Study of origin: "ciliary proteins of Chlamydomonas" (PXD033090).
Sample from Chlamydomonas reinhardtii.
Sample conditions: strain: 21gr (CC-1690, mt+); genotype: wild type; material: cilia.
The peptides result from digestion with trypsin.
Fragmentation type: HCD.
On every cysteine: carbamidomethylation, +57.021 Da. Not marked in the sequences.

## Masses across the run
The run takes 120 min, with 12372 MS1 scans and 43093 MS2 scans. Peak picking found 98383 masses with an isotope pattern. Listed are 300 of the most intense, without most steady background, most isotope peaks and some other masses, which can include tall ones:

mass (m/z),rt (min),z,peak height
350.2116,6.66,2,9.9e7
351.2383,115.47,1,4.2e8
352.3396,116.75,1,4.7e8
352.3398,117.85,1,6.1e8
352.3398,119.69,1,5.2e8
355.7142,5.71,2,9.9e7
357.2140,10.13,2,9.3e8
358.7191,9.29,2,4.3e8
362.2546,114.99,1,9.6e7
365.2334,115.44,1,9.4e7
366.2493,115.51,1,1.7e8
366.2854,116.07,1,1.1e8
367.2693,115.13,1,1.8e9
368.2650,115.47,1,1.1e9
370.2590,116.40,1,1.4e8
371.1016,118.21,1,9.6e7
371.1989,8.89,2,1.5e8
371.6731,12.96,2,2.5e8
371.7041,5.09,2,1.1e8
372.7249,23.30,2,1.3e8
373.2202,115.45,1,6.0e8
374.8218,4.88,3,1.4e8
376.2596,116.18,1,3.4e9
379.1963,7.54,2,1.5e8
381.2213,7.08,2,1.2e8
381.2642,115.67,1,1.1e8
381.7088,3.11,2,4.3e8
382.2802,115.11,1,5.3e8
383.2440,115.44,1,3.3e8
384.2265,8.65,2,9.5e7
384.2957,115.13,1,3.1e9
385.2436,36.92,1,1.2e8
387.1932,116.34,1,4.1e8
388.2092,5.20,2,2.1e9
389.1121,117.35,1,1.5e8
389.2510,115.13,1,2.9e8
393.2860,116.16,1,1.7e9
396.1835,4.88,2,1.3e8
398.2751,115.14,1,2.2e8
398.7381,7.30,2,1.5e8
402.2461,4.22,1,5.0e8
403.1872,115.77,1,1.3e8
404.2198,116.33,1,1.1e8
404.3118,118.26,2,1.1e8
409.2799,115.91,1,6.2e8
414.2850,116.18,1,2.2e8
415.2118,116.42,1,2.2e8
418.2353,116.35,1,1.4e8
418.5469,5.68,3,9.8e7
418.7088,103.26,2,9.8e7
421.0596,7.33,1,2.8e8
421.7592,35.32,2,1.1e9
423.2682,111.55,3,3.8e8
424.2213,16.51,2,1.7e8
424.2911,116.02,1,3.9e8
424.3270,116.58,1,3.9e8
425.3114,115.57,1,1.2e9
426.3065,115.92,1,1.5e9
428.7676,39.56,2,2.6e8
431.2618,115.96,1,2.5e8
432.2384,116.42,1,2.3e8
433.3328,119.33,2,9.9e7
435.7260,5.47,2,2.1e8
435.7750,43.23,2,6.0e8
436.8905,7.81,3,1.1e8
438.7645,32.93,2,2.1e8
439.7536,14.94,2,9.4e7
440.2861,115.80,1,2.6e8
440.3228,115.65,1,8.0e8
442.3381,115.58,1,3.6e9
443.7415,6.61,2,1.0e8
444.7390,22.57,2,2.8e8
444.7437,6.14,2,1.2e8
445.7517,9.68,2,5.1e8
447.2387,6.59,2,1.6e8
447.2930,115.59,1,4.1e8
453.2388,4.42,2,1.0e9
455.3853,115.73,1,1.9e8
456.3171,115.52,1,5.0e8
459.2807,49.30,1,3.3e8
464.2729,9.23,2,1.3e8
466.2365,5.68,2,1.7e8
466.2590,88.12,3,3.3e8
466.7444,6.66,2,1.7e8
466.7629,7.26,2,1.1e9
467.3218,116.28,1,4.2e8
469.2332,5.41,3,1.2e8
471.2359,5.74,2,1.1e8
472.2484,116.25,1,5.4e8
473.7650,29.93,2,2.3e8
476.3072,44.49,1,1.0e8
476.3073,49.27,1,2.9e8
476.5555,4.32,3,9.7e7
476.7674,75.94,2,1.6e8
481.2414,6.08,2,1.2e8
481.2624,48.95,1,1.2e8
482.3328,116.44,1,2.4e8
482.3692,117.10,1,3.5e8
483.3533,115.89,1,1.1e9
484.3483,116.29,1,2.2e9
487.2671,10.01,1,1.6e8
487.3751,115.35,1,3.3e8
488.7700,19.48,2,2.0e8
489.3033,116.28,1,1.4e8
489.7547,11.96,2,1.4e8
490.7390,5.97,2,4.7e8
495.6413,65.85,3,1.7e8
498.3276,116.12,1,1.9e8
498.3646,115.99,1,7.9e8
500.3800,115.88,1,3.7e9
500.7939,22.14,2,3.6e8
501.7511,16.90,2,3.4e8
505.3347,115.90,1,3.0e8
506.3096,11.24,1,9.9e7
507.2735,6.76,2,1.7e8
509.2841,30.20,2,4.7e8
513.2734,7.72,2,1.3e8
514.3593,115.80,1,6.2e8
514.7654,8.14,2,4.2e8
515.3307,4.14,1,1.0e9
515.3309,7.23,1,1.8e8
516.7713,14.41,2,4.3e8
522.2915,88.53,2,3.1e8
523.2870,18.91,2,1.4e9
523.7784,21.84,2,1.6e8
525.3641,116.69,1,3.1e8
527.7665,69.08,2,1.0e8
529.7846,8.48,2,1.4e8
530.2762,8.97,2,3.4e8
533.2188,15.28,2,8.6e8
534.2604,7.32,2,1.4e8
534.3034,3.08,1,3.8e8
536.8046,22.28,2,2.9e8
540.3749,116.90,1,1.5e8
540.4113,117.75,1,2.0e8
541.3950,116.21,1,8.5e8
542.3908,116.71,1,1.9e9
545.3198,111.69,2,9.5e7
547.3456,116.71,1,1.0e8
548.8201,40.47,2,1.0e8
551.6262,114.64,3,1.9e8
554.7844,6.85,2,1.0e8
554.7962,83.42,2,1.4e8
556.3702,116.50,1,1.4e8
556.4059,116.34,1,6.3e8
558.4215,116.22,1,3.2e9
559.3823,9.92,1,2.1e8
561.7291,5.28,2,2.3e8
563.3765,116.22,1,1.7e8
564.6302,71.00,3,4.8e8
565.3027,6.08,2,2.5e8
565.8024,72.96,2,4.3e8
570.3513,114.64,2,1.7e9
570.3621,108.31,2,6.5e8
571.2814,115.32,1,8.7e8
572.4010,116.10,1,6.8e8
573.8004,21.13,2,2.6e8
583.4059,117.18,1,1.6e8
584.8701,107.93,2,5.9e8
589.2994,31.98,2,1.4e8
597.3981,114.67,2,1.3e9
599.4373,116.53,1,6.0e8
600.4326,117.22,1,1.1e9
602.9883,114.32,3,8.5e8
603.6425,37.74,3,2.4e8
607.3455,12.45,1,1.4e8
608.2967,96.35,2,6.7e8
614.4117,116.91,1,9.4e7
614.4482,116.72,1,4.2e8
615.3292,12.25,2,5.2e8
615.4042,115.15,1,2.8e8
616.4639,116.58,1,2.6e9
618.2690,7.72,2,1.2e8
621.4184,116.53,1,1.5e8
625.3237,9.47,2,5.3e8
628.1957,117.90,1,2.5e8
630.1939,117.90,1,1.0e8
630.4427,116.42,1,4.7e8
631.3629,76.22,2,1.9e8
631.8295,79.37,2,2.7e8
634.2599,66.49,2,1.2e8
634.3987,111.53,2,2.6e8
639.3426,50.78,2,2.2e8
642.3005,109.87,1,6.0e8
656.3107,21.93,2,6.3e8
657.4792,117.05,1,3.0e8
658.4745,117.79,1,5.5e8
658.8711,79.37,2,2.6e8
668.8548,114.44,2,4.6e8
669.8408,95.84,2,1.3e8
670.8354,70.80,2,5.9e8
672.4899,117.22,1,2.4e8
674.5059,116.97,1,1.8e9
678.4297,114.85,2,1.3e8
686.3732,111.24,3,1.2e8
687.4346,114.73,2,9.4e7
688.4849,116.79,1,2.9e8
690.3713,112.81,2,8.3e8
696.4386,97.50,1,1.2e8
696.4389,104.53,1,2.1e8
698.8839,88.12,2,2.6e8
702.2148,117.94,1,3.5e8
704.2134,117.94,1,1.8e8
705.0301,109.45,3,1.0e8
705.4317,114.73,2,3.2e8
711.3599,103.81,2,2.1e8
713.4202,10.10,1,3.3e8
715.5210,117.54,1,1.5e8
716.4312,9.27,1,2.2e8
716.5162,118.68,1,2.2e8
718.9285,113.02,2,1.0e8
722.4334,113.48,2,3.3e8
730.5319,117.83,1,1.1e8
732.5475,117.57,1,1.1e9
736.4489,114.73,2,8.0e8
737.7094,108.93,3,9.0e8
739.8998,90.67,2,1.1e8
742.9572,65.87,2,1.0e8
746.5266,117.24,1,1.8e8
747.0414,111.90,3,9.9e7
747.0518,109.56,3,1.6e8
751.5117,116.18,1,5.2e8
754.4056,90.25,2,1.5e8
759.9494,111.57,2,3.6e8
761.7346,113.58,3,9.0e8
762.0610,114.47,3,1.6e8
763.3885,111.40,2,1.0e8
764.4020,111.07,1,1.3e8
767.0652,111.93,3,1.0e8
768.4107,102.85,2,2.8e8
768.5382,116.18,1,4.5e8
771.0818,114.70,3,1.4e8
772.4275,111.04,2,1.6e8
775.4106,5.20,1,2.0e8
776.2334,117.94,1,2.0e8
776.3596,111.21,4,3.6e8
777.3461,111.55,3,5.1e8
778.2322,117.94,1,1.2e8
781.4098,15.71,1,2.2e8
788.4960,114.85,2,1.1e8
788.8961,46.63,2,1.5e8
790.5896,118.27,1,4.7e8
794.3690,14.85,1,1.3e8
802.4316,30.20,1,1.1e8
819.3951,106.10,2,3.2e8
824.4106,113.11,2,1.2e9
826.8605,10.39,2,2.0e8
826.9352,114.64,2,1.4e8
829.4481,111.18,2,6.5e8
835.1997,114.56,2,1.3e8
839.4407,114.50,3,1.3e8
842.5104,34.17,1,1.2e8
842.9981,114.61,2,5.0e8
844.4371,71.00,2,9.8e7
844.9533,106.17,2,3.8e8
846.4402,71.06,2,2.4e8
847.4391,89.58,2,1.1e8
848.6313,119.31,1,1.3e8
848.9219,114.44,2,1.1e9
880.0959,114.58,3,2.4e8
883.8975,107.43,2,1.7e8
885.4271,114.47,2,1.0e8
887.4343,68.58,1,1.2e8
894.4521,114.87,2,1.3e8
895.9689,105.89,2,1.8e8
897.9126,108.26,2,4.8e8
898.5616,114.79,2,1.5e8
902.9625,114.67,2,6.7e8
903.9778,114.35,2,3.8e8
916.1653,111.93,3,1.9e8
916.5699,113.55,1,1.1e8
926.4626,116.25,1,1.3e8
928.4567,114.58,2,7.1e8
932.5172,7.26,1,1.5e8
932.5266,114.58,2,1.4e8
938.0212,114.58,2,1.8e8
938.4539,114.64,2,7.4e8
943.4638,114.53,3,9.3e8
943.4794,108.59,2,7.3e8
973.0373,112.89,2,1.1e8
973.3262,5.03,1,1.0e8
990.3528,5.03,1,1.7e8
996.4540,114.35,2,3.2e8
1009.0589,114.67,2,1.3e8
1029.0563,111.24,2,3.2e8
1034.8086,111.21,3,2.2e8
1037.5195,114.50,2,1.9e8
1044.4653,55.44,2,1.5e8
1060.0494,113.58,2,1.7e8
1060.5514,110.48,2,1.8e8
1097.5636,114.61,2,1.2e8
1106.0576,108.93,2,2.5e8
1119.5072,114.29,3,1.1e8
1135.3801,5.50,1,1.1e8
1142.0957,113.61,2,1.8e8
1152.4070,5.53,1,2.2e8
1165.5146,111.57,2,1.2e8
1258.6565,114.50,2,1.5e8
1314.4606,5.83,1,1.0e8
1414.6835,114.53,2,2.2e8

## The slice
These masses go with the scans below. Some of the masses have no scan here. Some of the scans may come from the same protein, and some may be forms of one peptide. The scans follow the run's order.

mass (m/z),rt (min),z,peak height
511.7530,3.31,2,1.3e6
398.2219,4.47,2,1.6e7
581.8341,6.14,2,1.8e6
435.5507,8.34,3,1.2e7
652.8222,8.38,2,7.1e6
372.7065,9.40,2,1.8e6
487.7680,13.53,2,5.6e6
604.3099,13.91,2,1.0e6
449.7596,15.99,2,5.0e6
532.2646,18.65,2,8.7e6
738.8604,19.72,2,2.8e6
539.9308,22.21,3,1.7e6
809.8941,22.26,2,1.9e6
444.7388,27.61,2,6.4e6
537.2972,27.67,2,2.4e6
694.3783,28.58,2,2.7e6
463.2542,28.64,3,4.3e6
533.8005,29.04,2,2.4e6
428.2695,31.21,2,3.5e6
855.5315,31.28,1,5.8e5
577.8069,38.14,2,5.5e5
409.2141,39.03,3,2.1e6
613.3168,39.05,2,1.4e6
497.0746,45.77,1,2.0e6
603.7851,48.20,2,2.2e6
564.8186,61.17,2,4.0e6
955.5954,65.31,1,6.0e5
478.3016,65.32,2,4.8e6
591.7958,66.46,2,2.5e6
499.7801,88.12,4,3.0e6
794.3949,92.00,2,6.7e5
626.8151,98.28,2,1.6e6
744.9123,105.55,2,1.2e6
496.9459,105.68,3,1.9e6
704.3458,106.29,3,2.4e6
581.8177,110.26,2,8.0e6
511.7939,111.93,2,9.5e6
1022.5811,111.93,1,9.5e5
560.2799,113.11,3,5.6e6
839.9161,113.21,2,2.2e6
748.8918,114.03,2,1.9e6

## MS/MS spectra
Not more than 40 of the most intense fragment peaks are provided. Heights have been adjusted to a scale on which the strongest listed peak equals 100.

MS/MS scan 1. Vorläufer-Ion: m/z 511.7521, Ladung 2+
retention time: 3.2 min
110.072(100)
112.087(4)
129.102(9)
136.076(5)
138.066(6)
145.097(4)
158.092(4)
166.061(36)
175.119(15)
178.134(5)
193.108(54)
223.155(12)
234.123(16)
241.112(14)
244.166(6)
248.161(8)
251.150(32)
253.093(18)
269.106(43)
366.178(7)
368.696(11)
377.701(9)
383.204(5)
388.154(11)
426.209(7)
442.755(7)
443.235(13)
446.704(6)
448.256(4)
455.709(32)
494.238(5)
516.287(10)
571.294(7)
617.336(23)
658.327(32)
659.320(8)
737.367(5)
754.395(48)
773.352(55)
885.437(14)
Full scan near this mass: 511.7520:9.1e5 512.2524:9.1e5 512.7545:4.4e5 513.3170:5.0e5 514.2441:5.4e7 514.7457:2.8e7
Interpretation: HMHTGNLGR (confidence 99%)
Marked peaks: y1 = 175.119, y5 = 516.287, y6 = 617.336, y7 = 754.395, y7(2+) = 377.701, y8 = 885.437, b2 = 269.106, y1-17 = 158.092, y7-17 = 737.367, y7-18(2+) = 368.696, b3-18 = 388.154, b7-18 = 773.352, a2 = 241.112, Imm-H = 110.072, Imm-R-17 = 112.087

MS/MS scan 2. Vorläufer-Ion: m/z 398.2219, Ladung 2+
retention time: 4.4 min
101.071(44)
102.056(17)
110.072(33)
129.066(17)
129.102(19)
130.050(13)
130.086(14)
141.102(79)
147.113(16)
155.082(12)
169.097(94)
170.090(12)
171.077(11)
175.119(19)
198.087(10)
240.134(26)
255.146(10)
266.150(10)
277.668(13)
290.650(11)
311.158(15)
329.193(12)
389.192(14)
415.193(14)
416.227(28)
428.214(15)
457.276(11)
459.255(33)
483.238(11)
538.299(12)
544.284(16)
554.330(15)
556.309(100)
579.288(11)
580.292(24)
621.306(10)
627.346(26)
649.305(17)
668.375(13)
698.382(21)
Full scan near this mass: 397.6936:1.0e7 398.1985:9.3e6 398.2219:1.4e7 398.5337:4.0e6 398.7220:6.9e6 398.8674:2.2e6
Interpretation: PAAPPAGSK (confidence 99%)
Marked peaks: y1 = 147.113, y5 = 459.255, y6 = 556.309, y7 = 627.346, y8 = 698.382, b2 = 169.097, b3 = 240.134, y1-18 = 129.102, y1-17 = 130.086, y6-18 = 538.299, b5-18 = 416.227, b7-18 = 544.284, a2 = 141.102, int. AG-28 = 101.071, int. AG = 129.066, int. APP = 266.150

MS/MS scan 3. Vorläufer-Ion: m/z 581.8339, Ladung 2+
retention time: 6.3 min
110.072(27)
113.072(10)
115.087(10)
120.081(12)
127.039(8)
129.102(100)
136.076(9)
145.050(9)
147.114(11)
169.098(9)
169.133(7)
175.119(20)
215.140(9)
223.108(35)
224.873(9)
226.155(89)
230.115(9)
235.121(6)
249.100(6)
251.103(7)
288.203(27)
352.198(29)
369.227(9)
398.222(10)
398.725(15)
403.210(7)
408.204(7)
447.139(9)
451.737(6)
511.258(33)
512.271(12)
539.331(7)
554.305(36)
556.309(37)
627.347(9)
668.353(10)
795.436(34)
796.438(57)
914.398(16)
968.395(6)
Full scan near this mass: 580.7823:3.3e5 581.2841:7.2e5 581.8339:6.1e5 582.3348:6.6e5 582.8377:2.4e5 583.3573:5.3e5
Relative to scan 2, the neutral mass is about 367.22 Da heavier. Shared peaks include scan 2's y1, y6 and y7.
Interpretation: AAPKPAAPPAGSK (confidence 90%)
Marked peaks: y1 = 147.114, y6 = 556.309, y7 = 627.347, y9 = 795.436, y9(2+) = 398.222, y1-18 = 129.102, a2 = 115.087

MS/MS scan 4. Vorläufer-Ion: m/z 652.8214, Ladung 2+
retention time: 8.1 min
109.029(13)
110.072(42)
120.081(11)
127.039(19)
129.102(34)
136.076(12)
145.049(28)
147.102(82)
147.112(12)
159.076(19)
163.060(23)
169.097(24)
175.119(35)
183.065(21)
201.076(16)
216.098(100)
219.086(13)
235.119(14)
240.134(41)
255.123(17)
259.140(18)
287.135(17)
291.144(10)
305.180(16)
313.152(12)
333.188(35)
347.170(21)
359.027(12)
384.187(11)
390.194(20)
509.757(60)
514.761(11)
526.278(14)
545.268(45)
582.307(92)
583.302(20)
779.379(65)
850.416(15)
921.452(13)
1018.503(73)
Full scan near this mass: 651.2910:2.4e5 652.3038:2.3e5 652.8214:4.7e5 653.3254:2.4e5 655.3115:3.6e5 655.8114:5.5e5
Interpretation: SAGAPAAPHPDTGR (confidence 99%)
Marked peaks: y1 = 175.119, y3 = 333.188, y5 = 545.268, y7 = 779.379, y7(2+) = 390.194, y8 = 850.416, y9 = 921.452, y10 = 1018.503, y10(2+) = 509.757, b2 = 159.076, b3 = 216.098, b4 = 287.135, b5 = 384.187, a4 = 259.140, int. AP = 169.097, int. PH = 235.119, int. APA = 240.134, Imm-H = 110.072

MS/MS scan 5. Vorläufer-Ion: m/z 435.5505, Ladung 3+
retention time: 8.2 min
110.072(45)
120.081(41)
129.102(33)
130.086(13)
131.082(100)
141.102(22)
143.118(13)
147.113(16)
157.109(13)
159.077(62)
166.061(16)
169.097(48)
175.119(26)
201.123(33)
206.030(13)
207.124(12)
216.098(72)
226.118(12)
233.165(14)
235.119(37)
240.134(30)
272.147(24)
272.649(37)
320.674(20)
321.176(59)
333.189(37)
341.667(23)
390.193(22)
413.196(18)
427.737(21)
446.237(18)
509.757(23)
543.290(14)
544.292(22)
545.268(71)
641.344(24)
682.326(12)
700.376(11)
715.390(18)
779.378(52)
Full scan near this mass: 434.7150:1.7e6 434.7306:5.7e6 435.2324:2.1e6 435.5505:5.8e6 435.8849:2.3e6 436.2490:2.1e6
The same neutral mass as scan 4, at another charge and at about the same time. Shared peaks include scan 4's b2, b3, y1, y3, y5, y7, y7(2+) and y10(2+).
Interpretation: SAGAPAAPHPDTGR (confidence 99%)
Marked peaks: y1 = 175.119, y3 = 333.189, y5 = 545.268, y6 = 682.326, y6(2+) = 341.667, y7 = 779.378, y7(2+) = 390.193, y10(2+) = 509.757, b2 = 159.077, b3 = 216.098, y1-18 = 157.109, a2 = 131.082, int. AP-28 = 141.102, int. AP = 169.097, int. PH-28 = 207.124, int. GAP = 226.118, int. PH = 235.119, int. APA = 240.134, Imm-H = 110.072

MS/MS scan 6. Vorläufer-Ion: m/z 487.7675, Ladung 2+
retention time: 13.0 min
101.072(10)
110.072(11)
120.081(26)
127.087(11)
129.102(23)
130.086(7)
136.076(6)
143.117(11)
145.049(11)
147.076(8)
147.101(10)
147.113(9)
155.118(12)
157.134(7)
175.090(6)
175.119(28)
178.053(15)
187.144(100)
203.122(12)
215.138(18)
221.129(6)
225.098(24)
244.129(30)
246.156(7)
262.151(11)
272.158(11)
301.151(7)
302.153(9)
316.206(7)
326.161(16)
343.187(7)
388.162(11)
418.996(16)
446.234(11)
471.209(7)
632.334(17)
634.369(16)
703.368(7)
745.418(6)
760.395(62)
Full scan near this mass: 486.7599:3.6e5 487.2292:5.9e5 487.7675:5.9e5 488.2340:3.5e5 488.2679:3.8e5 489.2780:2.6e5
Interpretation: TLGASVSPSR (confidence 99%)
Marked peaks: y1 = 175.119, y2 = 262.151, y4 = 446.234, y6 = 632.334, y7 = 703.368, y8 = 760.395, b2 = 215.138, b3 = 272.158, y7-18(2+) = 343.187, a2 = 187.144

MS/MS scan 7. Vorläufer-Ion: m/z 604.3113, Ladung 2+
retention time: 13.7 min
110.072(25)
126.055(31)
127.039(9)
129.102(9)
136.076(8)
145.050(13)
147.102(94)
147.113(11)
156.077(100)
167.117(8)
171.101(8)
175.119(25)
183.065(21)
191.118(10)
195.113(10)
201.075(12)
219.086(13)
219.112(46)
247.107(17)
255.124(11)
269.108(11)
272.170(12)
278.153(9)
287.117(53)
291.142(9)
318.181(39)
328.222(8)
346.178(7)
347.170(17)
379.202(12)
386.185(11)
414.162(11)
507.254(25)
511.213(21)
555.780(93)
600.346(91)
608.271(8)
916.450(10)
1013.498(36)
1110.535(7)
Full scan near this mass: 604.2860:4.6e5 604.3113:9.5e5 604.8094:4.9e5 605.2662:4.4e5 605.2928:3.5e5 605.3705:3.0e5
Interpretation: PPPSNDPGLSAR (confidence 90%)
Marked peaks: y1 = 175.119, y6 = 600.346, y9 = 916.450, y10 = 1013.498, y10(2+) = 507.254, y11(2+) = 555.780, b2 = 195.113, b4 = 379.202, b6 = 608.271, a2 = 167.117, int. PSND = 414.162, int. PPSND = 511.213

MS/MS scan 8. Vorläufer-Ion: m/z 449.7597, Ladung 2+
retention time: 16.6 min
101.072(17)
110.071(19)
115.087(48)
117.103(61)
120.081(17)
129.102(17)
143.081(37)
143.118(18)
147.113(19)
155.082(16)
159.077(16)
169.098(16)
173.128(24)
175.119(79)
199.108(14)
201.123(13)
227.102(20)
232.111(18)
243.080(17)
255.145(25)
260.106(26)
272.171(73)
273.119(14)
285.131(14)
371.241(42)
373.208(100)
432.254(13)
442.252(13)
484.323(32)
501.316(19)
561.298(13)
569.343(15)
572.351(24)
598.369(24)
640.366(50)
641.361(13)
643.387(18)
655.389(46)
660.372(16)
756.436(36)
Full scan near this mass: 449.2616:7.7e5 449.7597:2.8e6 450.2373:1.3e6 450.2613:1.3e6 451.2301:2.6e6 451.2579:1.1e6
Interpretation: AATGNLVPR (confidence 99%)
Marked peaks: y1 = 175.119, y2 = 272.171, y3 = 371.241, y4 = 484.323, y5 = 598.369, y6 = 655.389, y7 = 756.436, b2 = 143.081, y2-17 = 255.145, a2 = 115.087, int. TGN = 273.119

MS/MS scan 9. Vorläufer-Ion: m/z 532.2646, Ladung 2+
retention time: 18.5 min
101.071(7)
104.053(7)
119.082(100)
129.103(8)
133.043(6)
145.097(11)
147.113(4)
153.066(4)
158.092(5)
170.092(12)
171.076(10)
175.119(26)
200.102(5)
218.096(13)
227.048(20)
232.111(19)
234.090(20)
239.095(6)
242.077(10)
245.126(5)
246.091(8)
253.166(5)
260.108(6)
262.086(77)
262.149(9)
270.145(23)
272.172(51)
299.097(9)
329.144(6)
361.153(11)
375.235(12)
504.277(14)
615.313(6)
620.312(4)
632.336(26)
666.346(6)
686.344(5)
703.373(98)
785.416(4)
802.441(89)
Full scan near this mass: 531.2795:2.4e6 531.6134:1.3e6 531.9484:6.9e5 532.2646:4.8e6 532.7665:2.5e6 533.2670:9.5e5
Interpretation: TCVAQELSR (confidence 99%)
Marked peaks: y1 = 175.119, y2 = 262.149, y3 = 375.235, y4 = 504.277, y5 = 632.336, y6 = 703.373, y7 = 802.441, b2 = 262.086, b3 = 361.153, y1-17 = 158.092, y2-17 = 245.126, y5-17 = 615.313, y6-17 = 686.344, y7-17 = 785.416, a2 = 234.090, int. AQ = 200.102, int. CV-28 = 232.111, int. CV = 260.108, int. AQE = 329.144, Imm-Q = 101.071, Imm-C(cam) = 133.043

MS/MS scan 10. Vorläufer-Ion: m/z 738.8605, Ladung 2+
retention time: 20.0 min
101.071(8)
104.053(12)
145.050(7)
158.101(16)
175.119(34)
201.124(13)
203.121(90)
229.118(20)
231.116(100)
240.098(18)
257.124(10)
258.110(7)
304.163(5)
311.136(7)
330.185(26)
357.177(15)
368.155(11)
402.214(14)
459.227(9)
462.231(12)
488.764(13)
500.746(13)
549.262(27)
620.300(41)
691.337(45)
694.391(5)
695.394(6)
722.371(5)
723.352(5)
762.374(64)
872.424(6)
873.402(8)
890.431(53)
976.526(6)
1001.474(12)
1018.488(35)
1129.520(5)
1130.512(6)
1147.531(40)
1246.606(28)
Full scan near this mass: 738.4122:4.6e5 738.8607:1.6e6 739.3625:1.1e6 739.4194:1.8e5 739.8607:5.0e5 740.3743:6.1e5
Interpretation: MVVEQQAAASSAER (confidence 99%)
Marked peaks: y1 = 175.119, y2 = 304.163, y4 = 462.231, y5 = 549.262, y6 = 620.300, y7 = 691.337, y8 = 762.374, y9 = 890.431, y10 = 1018.488, y11 = 1147.531, y12 = 1246.606, b2 = 231.116, b3 = 330.185, b4 = 459.227, y9-18 = 872.424, y9-17 = 873.402, y10-18(2+) = 500.746, y11-18 = 1129.520, y11-17 = 1130.512, a2 = 203.121, int. VE-28 = 201.124, int. VE = 229.118, int. EQ-18 = 240.098, int. QQ = 257.124, int. EQ = 258.110, int. VEQ = 357.177, Imm-Q = 101.071, Imm-M = 104.053

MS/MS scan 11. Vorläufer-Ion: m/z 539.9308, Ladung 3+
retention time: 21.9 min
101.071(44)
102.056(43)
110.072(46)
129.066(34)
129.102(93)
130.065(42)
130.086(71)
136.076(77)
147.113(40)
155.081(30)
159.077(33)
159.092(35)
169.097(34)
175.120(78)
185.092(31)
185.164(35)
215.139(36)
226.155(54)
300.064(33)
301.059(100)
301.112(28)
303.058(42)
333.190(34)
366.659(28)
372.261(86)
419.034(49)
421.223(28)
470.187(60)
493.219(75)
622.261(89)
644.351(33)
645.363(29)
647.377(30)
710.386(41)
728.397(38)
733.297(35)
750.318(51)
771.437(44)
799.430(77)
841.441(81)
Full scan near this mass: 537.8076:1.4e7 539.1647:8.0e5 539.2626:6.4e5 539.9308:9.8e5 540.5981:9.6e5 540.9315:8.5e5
Interpretation: TTATSWEPGAEDPKK (confidence 60%)
Marked peaks: y1 = 147.113, y3 = 372.261, y8 = 841.441, y8(2+) = 421.223, y1-18 = 129.102, y1-17 = 130.086, b2-18 = 185.092, Imm-E = 102.056, Imm-W = 159.092
Probably co-isolated: LREELSAAQECASR (3+, m/z 540.60): y1 = 175.120, y3 = 333.190, y4 = 493.219, y5 = 622.261, b6 = 728.397, y6 = 750.318, b7 = 799.430

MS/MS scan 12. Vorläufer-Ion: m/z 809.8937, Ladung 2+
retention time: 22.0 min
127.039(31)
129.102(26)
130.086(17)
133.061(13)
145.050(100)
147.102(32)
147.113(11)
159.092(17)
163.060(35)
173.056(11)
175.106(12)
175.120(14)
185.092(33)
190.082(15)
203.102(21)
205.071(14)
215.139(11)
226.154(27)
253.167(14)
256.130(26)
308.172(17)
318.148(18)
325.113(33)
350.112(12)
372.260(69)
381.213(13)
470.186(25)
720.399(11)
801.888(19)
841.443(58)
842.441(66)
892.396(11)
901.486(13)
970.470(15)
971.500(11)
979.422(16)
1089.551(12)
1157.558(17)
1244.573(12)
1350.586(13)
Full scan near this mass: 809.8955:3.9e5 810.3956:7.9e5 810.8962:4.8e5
Interpretation: TTATSWEPGAEDPKK isolated at M+1 (confidence 90%)
Marked peaks: y1 = 147.113, y3 = 372.260, y8 = 841.443, b2 = 203.102, y1-18 = 129.102, y1-17 = 130.086, b2-18 = 185.092, b3-18 = 256.130, a2 = 175.106, int. PGAED = 470.186, Imm-W = 159.092, y8 isotope = 842.441

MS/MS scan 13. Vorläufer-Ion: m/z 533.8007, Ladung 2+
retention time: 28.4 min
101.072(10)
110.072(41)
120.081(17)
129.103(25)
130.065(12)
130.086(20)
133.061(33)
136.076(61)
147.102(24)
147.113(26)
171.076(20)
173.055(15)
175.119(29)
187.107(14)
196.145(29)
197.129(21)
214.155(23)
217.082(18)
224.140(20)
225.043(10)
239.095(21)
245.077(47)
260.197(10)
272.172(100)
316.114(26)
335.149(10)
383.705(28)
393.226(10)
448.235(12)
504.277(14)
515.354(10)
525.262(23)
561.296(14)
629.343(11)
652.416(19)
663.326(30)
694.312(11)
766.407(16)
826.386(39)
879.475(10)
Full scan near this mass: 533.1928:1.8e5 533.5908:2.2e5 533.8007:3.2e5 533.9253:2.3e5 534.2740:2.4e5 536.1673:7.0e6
Interpretation: DEAVHAALLK (confidence 99%)
Marked peaks: y1 = 147.113, y2 = 260.197, y5 = 515.354, y6 = 652.416, b2 = 245.077, b3 = 316.114, b7 = 694.312, y1-18 = 129.103, y1-17 = 130.086, a2 = 217.082, int. HAAL = 393.226, Imm-H = 110.072

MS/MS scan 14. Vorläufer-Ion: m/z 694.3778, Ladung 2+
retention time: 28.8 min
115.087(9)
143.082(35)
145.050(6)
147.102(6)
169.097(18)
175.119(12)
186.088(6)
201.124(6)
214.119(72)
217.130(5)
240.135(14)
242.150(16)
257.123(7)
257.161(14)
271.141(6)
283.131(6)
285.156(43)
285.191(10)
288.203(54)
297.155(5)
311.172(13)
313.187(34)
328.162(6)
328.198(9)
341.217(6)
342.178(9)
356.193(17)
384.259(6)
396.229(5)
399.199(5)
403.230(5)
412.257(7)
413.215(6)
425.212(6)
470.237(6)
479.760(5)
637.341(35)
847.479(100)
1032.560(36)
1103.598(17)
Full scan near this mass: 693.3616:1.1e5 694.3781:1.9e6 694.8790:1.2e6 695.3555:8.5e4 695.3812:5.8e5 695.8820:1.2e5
Interpretation: AAAAAGQPLPHDLR (confidence 99%)
Marked peaks: y1 = 175.119, y2 = 288.203, y3 = 403.230, y5 = 637.341, y7 = 847.479, y9 = 1032.560, y10 = 1103.598, b2 = 143.082, b3 = 214.119, b4 = 285.156, b5 = 356.193, b6 = 413.215, y8-17(2+) = 479.760, a2 = 115.087, a4 = 257.161, a5 = 328.198, int. GQ = 186.088, int. AGQ = 257.123, int. AAAG = 271.141, int. AAGQ = 328.162

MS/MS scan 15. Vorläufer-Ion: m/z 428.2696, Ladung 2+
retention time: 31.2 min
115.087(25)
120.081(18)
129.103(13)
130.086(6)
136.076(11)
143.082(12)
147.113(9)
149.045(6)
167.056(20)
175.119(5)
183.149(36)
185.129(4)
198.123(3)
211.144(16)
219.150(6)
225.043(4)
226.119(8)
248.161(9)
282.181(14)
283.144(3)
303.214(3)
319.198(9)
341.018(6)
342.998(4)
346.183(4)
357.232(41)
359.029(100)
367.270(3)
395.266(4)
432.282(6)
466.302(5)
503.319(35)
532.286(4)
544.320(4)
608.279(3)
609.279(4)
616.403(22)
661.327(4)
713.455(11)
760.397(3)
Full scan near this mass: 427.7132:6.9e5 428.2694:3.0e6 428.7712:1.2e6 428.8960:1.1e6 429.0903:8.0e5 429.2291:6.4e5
Interpretation: AAPLALATK (confidence 99%)
Marked peaks: y1 = 147.113, y2 = 248.161, y3 = 319.198, y4 = 432.282, y5 = 503.319, y6 = 616.403, y7 = 713.455, y7(2+) = 357.232, b2 = 143.082, y1-18 = 129.103, y1-17 = 130.086, a2 = 115.087, int. APL = 282.181, int. PLAL = 395.266, int. PLALA = 466.302

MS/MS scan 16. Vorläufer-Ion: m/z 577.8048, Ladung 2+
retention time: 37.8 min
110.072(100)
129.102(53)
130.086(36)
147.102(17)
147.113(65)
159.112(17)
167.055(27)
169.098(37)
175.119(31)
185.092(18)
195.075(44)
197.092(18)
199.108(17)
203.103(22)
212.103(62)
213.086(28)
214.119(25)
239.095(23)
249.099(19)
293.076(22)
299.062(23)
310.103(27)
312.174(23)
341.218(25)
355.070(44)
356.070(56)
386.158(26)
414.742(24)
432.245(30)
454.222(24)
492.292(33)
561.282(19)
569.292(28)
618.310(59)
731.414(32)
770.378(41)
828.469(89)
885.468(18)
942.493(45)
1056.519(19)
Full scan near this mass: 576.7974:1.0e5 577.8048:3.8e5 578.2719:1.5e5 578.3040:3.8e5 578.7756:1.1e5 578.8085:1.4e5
Interpretation: NPDPAATEVLK (confidence 90%)
Marked peaks: y1 = 147.113, y8 = 828.469, y8(2+) = 414.742, b2 = 212.103, y1-18 = 129.102, y1-17 = 130.086, b2-17 = 195.075, b3-17 = 310.103, parent-17(2+) = 569.292
Probably co-isolated: VNGGPLGEGLDK (2+, m/z 578.30): b2 = 214.119, y4 = 432.245, y6 = 618.310, y9 = 885.468, y10 = 942.493

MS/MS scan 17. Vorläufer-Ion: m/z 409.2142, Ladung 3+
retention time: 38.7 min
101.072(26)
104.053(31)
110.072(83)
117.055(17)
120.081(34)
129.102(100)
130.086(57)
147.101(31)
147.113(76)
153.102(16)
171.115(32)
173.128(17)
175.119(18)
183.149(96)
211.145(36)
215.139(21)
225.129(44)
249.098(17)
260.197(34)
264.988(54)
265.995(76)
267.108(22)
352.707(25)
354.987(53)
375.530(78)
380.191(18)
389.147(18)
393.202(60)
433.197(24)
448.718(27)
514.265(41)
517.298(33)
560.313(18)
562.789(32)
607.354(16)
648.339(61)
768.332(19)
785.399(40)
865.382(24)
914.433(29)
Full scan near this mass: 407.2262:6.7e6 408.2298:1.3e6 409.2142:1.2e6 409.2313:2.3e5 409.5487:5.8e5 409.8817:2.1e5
Interpretation: TPLEHMEQLK (confidence 99%)
Marked peaks: y1 = 147.113, y2 = 260.197, y4 = 517.298, y5 = 648.339, y6 = 785.399, y6(2+) = 393.202, y7 = 914.433, y8(2+) = 514.265, y9(2+) = 562.789, y9(3+) = 375.530, y1-18 = 129.102, y1-17 = 130.086, y7-18(2+) = 448.718, a2 = 171.115, int. PL-28 = 183.149, int. PL = 211.145, int. EH-18 = 249.098, int. EH = 267.108, int. LEH = 380.191, int. MEQ = 389.147, Imm-Q = 101.072, Imm-M = 104.053, Imm-H = 110.072

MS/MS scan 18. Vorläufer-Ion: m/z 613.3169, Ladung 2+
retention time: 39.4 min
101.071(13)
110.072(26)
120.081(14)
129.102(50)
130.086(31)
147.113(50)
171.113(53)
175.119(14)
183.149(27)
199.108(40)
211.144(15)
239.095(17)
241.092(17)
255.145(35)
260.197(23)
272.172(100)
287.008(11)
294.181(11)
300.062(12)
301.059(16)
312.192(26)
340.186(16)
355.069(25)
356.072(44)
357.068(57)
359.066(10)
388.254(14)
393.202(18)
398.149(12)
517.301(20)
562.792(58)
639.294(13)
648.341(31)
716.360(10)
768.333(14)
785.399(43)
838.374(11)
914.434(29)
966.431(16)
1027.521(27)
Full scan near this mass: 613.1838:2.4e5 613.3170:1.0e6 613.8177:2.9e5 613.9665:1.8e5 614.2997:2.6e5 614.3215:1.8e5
The same neutral mass as scan 17, in a different charge state. Recurring here: that scan's y1, y2, y4, y5, y6, y6(2+), y7 and y9(2+).
Interpretation: TPLEHMEQLK (confidence 99%)
Marked peaks: y1 = 147.113, y2 = 260.197, y3 = 388.254, y4 = 517.301, y5 = 648.341, y6 = 785.399, y6(2+) = 393.202, y7 = 914.434, y8 = 1027.521, y9(2+) = 562.792, b2 = 199.108, b3 = 312.192, b7 = 838.374, b8 = 966.431, y1-18 = 129.102, y1-17 = 130.086, b3-18 = 294.181, a2 = 171.113, int. PL-28 = 183.149, int. PL = 211.144, int. PLE = 340.186, int. EHM = 398.149, Imm-Q = 101.071, Imm-H = 110.072

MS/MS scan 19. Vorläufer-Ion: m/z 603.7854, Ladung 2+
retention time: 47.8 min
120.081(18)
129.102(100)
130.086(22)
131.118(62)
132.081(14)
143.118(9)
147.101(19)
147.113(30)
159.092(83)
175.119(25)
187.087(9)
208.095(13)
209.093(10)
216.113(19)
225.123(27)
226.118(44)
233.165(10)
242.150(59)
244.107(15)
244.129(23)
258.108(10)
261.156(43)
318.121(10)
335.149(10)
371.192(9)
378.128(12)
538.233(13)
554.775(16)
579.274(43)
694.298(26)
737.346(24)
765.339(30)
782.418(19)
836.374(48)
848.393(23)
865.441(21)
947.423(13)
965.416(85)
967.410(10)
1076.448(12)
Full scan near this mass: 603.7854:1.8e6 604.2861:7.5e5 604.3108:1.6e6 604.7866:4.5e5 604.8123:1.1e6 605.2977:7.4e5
Interpretation: LQEAADMLCR (confidence 99%)
Marked peaks: y1 = 175.119, y2 = 335.149, y4 = 579.274, y5 = 694.298, y6 = 765.339, y7 = 836.374, y8 = 965.416, b2 = 242.150, b3 = 371.192, y2-17 = 318.121, y9-17 = 1076.448, y9-18(2+) = 538.233, b2-17 = 225.123, int. AAD = 258.108

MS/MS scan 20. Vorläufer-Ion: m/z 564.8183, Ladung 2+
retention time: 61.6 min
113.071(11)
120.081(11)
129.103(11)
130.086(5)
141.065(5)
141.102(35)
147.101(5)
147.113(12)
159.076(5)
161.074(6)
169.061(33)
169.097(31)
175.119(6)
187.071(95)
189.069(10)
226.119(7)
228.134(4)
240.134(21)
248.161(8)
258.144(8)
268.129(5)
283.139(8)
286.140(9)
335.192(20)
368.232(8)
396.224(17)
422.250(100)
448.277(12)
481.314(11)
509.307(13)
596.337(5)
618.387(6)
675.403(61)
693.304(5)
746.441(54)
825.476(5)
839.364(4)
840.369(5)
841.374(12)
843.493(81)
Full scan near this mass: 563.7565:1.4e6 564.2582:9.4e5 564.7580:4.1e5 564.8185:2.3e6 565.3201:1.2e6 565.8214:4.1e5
Interpretation: EGVPAGGLLSTK (confidence 99%)
Marked peaks: y1 = 147.113, y2 = 248.161, y3 = 335.192, y4 = 448.277, y6 = 618.387, y7 = 675.403, y8 = 746.441, y9 = 843.493, y9(2+) = 422.250, b2 = 187.071, b3 = 286.140, y1-18 = 129.103, y1-17 = 130.086, y9-18 = 825.476, b2-18 = 169.061, b3-18 = 268.129, a2 = 159.076, a3 = 258.144, int. PA-28 = 141.102, int. PA = 169.097, int. PAG = 226.119, int. GGL = 228.134, int. PAGG = 283.139, int. PAGGL = 396.224, int. PAGGLL = 509.307

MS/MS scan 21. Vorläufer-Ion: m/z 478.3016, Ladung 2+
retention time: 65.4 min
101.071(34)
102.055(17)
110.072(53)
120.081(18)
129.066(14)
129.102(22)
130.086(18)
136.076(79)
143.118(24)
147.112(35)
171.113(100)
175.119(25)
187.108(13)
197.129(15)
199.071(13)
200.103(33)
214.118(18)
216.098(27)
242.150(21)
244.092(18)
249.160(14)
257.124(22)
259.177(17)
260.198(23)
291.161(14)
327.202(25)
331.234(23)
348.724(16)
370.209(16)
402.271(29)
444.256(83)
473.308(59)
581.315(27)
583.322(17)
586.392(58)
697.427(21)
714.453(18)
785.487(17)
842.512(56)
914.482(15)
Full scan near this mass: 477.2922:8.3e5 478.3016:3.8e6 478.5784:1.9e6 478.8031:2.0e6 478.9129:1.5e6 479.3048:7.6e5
Interpretation: LGAQIAAALK (confidence 99%)
Marked peaks: y1 = 147.112, y2 = 260.198, y3 = 331.234, y4 = 402.271, y5 = 473.308, y6 = 586.392, y7 = 714.453, y8 = 785.487, y9 = 842.512, b2 = 171.113, b3 = 242.150, b4 = 370.209, y1-18 = 129.102, y1-17 = 130.086, y7-17 = 697.427, a2 = 143.118, int. GA = 129.066, int. AQ = 200.103, int. AAA = 214.118, int. GAQ = 257.124, int. IAAA = 327.202, Imm-Q = 101.071

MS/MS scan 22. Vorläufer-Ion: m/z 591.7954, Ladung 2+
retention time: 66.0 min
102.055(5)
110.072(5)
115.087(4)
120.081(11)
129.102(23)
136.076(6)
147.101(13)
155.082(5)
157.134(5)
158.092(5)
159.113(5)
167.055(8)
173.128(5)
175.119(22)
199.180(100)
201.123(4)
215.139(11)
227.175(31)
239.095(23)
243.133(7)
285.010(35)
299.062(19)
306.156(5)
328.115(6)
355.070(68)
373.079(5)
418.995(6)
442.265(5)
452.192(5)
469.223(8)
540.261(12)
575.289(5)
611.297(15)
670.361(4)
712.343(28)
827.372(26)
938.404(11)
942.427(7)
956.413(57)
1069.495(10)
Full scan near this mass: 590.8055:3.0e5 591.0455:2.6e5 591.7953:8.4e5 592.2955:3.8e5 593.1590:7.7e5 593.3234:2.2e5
Interpretation: LLEDTAAYMR (confidence 99%)
Marked peaks: y1 = 175.119, y2 = 306.156, y3 = 469.223, y4 = 540.261, y5 = 611.297, y6 = 712.343, y7 = 827.372, y8 = 956.413, y9 = 1069.495, b2 = 227.175, y1-17 = 158.092, y3-17 = 452.192, y8-18 = 938.404, a2 = 199.180, int. LE-28 = 215.139, int. LE = 243.133, Imm-E = 102.055, Imm-Y = 136.076

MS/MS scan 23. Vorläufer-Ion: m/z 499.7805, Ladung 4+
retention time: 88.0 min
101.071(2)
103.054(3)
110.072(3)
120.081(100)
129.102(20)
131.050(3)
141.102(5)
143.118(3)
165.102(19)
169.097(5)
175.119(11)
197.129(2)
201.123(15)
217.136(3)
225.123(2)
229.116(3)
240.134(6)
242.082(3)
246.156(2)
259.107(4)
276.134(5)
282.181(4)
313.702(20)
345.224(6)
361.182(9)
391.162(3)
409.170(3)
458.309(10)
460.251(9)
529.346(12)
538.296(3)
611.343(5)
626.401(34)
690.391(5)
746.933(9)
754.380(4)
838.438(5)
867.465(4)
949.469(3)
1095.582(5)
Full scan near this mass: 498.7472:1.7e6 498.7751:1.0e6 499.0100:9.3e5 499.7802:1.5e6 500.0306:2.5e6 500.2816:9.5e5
Interpretation: FQDLLQRPDEKPALVAR (confidence 99%)
Marked peaks: y1 = 175.119, y2 = 246.156, y3 = 345.224, y4 = 458.309, y5 = 529.346, y6 = 626.401, y6(2+) = 313.702, y12(2+) = 690.391, y13(2+) = 746.933, b2 = 276.134, b3 = 391.162, b2-17 = 259.107, b15-17(2+) = 867.465, int. PA-28 = 141.102, int. PA = 169.097, int. PAL = 282.181, Imm-Q = 101.071, Imm-F = 120.081

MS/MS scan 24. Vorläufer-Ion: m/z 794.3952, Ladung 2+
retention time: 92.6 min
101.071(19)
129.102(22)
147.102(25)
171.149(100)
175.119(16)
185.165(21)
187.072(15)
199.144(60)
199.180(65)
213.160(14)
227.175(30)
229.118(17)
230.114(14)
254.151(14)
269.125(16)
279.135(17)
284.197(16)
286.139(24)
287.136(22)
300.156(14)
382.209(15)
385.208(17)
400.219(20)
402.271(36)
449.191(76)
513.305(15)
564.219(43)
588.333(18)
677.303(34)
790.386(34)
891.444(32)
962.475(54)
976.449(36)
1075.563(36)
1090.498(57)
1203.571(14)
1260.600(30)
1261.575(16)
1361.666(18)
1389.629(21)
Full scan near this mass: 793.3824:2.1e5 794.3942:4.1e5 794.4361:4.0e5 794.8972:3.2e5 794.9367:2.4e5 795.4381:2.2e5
Interpretation: VVEGLNGELLDGCGR (confidence 99%)
Marked peaks: y1 = 175.119, y4 = 449.191, y5 = 564.219, y6 = 677.303, y7 = 790.386, y9 = 976.449, y10 = 1090.498, y11 = 1203.571, y12 = 1260.600, y13 = 1389.629, b2 = 199.144, b4 = 385.208, a2 = 171.149, int. EG = 187.072, int. LL-28 = 199.180, int. LL = 227.175, int. VE = 229.118, int. VEG = 286.139, int. EGL = 300.156

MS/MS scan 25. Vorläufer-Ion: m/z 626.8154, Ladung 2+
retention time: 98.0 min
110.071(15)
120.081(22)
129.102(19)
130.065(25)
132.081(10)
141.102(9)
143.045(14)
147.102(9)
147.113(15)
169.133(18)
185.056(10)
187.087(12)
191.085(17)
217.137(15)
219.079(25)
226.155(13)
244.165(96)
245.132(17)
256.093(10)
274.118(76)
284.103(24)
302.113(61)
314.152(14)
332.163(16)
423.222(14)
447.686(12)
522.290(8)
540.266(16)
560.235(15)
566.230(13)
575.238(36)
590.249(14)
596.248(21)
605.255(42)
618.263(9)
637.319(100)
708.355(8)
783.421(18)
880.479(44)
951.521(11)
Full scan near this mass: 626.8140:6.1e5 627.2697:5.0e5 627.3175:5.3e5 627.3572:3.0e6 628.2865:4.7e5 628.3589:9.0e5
Interpretation: DWAPPVEVDPK (confidence 99%)
Marked peaks: y1 = 147.113, y2 = 244.165, y7 = 783.421, y8 = 880.479, y9 = 951.521, b2 = 302.113, y1-18 = 129.102, y2-18 = 226.155, b2-18 = 284.103, a2 = 274.118, int. PPVE = 423.222, int. PPVEV = 522.290, int. PVEVD = 540.266, int. PPVEVD = 637.319

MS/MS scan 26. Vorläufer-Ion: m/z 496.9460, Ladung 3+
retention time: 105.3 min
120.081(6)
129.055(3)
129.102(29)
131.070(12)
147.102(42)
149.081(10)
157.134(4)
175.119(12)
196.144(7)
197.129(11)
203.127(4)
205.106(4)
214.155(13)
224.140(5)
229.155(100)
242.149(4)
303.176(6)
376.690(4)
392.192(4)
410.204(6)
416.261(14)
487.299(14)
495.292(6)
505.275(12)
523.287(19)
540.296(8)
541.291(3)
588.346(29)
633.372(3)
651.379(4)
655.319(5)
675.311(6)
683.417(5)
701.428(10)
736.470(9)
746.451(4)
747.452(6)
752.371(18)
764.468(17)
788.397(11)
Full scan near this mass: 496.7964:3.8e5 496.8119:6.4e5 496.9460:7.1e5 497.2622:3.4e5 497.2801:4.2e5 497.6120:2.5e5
Interpretation: KAQMESLLTALQR (confidence 99%)
Marked peaks: y1 = 175.119, y2 = 303.176, y3 = 416.261, y4 = 487.299, y5 = 588.346, y6 = 701.428, b6 = 675.311, b7 = 788.397, y6-18 = 683.417

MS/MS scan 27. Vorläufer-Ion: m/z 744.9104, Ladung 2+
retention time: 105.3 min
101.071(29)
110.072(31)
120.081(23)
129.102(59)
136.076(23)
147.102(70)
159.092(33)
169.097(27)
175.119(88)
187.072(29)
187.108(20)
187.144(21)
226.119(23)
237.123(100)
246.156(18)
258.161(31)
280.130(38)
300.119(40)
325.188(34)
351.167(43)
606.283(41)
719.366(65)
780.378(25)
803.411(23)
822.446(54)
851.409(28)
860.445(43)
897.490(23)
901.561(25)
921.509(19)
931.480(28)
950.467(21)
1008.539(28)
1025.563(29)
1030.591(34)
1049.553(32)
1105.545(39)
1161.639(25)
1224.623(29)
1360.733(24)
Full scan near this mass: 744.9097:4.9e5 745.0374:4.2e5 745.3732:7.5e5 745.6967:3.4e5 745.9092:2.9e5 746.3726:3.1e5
Interpretation: KAQMESLLTALQR (confidence 90%)
Marked peaks: y1 = 175.119, y8 = 901.561, y9 = 1030.591, y10 = 1161.639, y12 = 1360.733, Imm-Q = 101.071

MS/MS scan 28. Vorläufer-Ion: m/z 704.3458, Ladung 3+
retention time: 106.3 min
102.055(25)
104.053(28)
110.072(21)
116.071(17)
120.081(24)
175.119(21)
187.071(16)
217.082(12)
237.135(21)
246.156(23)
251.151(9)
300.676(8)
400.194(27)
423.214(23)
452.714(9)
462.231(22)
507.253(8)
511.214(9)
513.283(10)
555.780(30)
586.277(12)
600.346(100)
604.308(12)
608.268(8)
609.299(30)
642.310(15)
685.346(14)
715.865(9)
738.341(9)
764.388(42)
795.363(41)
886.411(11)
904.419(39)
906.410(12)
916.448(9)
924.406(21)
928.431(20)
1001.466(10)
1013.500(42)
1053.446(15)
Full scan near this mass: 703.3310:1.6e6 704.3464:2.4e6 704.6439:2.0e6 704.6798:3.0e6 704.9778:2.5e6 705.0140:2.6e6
Against scan 7, the neutral mass is about 903.41 Da heavier. The peaks in common include that scan's y1, y6, y9, y10, y10(2+) and y11(2+).
Interpretation: VYHLEFDPPPSNDPGLSAR (confidence 99%)
Marked peaks: y1 = 175.119, y2 = 246.156, y6 = 600.346, y6(2+) = 300.676, y9 = 916.448, y10 = 1013.500, y10(2+) = 507.253, y11(2+) = 555.780, y12(2+) = 604.308, b3 = 400.194, b4 = 513.283, b7 = 904.419, b7(2+) = 452.714, b8 = 1001.466, b7-18 = 886.411, int. HL = 251.151, int. PPSND = 511.214, int. PPPSND = 608.268, Imm-E = 102.055, Imm-H = 110.072, Imm-F = 120.081

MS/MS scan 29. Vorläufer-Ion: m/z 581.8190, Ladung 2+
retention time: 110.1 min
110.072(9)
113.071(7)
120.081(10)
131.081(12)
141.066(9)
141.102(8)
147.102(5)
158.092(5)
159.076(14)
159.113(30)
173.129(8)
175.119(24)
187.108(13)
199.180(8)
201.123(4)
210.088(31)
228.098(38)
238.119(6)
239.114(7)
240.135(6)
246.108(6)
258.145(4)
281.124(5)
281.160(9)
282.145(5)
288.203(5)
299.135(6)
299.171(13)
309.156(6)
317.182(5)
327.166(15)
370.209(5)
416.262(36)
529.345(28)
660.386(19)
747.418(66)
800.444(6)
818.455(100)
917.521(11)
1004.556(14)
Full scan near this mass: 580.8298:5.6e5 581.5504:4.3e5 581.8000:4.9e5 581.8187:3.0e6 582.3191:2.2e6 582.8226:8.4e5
Interpretation: GTSVASMLGALR (confidence 99%)
Marked peaks: y1 = 175.119, y2 = 288.203, y4 = 416.262, y5 = 529.345, y6 = 660.386, y7 = 747.418, y8 = 818.455, y9 = 917.521, y10 = 1004.556, b2 = 159.076, b3 = 246.108, y1-17 = 158.092, y8-18 = 800.444, b2-18 = 141.066, b3-18 = 228.098, b4-18 = 327.166, a2 = 131.081, int. SV-28 = 159.113, int. SV = 187.108, int. SVA-18 = 240.135, int. SVA = 258.145

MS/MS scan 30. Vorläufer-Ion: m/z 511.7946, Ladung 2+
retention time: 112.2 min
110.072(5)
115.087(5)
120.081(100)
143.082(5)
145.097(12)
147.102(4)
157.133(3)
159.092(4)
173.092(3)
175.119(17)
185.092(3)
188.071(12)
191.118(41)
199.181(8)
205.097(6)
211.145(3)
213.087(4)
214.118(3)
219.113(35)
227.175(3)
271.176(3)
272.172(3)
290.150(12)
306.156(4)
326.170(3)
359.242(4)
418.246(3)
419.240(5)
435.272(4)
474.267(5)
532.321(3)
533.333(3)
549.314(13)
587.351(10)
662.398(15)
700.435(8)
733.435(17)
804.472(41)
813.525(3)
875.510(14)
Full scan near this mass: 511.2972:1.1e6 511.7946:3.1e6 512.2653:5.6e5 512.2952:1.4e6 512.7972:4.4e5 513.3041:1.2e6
Interpretation: FAAALNFLR (confidence 99%)
Marked peaks: y1 = 175.119, y3 = 435.272, y4 = 549.314, y5 = 662.398, y6 = 733.435, y7 = 804.472, y8 = 875.510, b2 = 219.113, b3 = 290.150, b5 = 474.267, y2-17 = 271.176, y3-17 = 418.246, a2 = 191.118, int. AA-28 = 115.087, int. AA = 143.082, int. AAA = 214.118, Imm-F = 120.081

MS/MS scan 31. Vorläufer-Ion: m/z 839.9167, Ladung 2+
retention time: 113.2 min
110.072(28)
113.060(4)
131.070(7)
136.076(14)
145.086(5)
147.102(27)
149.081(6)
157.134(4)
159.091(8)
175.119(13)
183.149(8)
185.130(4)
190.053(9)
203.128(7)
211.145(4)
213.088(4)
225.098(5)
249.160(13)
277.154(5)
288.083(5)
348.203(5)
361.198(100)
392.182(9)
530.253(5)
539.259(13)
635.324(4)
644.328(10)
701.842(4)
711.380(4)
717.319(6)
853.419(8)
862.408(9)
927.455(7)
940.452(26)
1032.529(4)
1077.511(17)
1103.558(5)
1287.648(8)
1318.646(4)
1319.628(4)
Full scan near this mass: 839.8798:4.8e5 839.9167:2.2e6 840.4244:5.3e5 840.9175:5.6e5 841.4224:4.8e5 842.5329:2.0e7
Interpretation: LYDPLHSTYLDWR (confidence 99%)
Marked peaks: y1 = 175.119, y2 = 361.198, y6 = 853.419, y7 = 940.452, y8 = 1077.511, y8(2+) = 539.259, y10 = 1287.648, y10(2+) = 644.328, y11(2+) = 701.842, b2 = 277.154, b3 = 392.182, b8 = 927.455, y8-18(2+) = 530.253, y10-18(2+) = 635.324, a2 = 249.160, int. PL-28 = 183.149, int. PL = 211.145, int. DP = 213.088, int. HS = 225.098, int. PLH = 348.203, Imm-H = 110.072, Imm-Y = 136.076, Imm-W = 159.091

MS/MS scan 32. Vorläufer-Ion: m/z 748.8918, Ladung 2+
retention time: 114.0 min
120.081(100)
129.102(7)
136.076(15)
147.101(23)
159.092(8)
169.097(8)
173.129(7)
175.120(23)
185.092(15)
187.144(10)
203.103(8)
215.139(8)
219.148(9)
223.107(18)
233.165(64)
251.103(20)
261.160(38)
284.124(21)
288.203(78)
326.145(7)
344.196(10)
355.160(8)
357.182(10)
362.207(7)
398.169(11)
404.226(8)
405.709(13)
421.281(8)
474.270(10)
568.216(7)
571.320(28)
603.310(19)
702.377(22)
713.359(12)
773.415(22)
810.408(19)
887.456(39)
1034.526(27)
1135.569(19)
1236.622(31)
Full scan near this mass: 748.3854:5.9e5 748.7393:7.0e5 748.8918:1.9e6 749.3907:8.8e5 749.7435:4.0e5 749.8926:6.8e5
Interpretation: FLTTFNAVEADLR (confidence 99%)
Marked peaks: y1 = 175.120, y2 = 288.203, y4 = 474.270, y5 = 603.310, y6 = 702.377, y7 = 773.415, y8 = 887.456, y9 = 1034.526, y10 = 1135.569, y11 = 1236.622, b2 = 261.160, b3 = 362.207, b3-18 = 344.196, a2 = 233.165, int. TT-18 = 185.092, int. LT-28 = 187.144, int. TT = 203.103, int. LT = 215.139, Imm-F = 120.081

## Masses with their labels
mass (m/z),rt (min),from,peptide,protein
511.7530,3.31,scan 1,HMHTGNLGR,CPC1
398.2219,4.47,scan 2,PAAPPAGSK,CPC1
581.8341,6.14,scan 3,AAPKPAAPPAGSK,CPC1
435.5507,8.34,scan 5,SAGAPAAPHPDTGR,CPC1
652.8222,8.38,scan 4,SAGAPAAPHPDTGR,CPC1
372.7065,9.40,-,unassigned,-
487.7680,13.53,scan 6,TLGASVSPSR,CPC1
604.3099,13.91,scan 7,PPPSNDPGLSAR,CPC1
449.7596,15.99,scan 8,AATGNLVPR,CPC1
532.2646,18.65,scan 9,TCVAQELSR,CPC1
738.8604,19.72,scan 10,MVVEQQAAASSAER,CPC1
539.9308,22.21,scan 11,TTATSWEPGAEDPKK (uncertain),"CPC1, if the peptide is right"
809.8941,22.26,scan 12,TTATSWEPGAEDPKK isolated at M+1,CPC1
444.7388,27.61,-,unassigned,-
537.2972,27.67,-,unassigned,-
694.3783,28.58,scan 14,AAAAAGQPLPHDLR,CPC1
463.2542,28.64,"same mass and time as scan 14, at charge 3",AAAAAGQPLPHDLR,CPC1
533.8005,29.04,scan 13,DEAVHAALLK,CPC1
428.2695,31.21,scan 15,AAPLALATK,CPC1
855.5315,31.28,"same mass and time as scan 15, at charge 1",AAPLALATK,CPC1
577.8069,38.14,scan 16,NPDPAATEVLK,CPC1
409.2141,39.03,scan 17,TPLEHMEQLK,CPC1
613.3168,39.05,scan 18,TPLEHMEQLK,CPC1
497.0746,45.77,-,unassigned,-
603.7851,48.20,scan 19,LQEAADMLCR,CPC1
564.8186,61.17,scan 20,EGVPAGGLLSTK,CPC1
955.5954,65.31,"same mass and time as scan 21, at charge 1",LGAQIAAALK,CPC1
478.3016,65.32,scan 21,LGAQIAAALK,CPC1
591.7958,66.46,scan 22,LLEDTAAYMR,CPC1
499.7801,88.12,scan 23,FQDLLQRPDEKPALVAR,CPC1
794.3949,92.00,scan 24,VVEGLNGELLDGCGR,CPC1
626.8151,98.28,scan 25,DWAPPVEVDPK,CPC1
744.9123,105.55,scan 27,KAQMESLLTALQR,CPC1
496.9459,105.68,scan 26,KAQMESLLTALQR,CPC1
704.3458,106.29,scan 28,VYHLEFDPPPSNDPGLSAR,CPC1
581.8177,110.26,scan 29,GTSVASMLGALR,CPC1
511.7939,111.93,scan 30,FAAALNFLR,CPC1
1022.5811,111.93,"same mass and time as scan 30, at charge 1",FAAALNFLR,CPC1
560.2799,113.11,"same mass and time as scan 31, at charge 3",LYDPLHSTYLDWR,CPC1
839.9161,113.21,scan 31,LYDPLHSTYLDWR,CPC1
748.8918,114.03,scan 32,FLTTFNAVEADLR,CPC1

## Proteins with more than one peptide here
- Scans 1, 2, 3, 4, 5, 6, 7, 8, 9, 10, 12, 13, 14, 15, 16, 17, 18, 19, 20, 21, 22, 23, 24, 25, 26, 27, 28, 29, 30, 31 and 32: 28 peptides of Central pair complex 1 (CPC1, Q6J4H1). These scans cover residues 111-129, 226-235, 304-313, 322-331, 354-380, 488-496, 607-615, 690-699, 722-732, 737-763, 851-869, 995-1005, 1204-1233, 1299-1307, 1371-1379, 1387-1401, 1432-1446, 1504-1517, 1545-1556, 1576-1585 and 1598-1622 of its 1929 residues. Scan 11 may belong here too.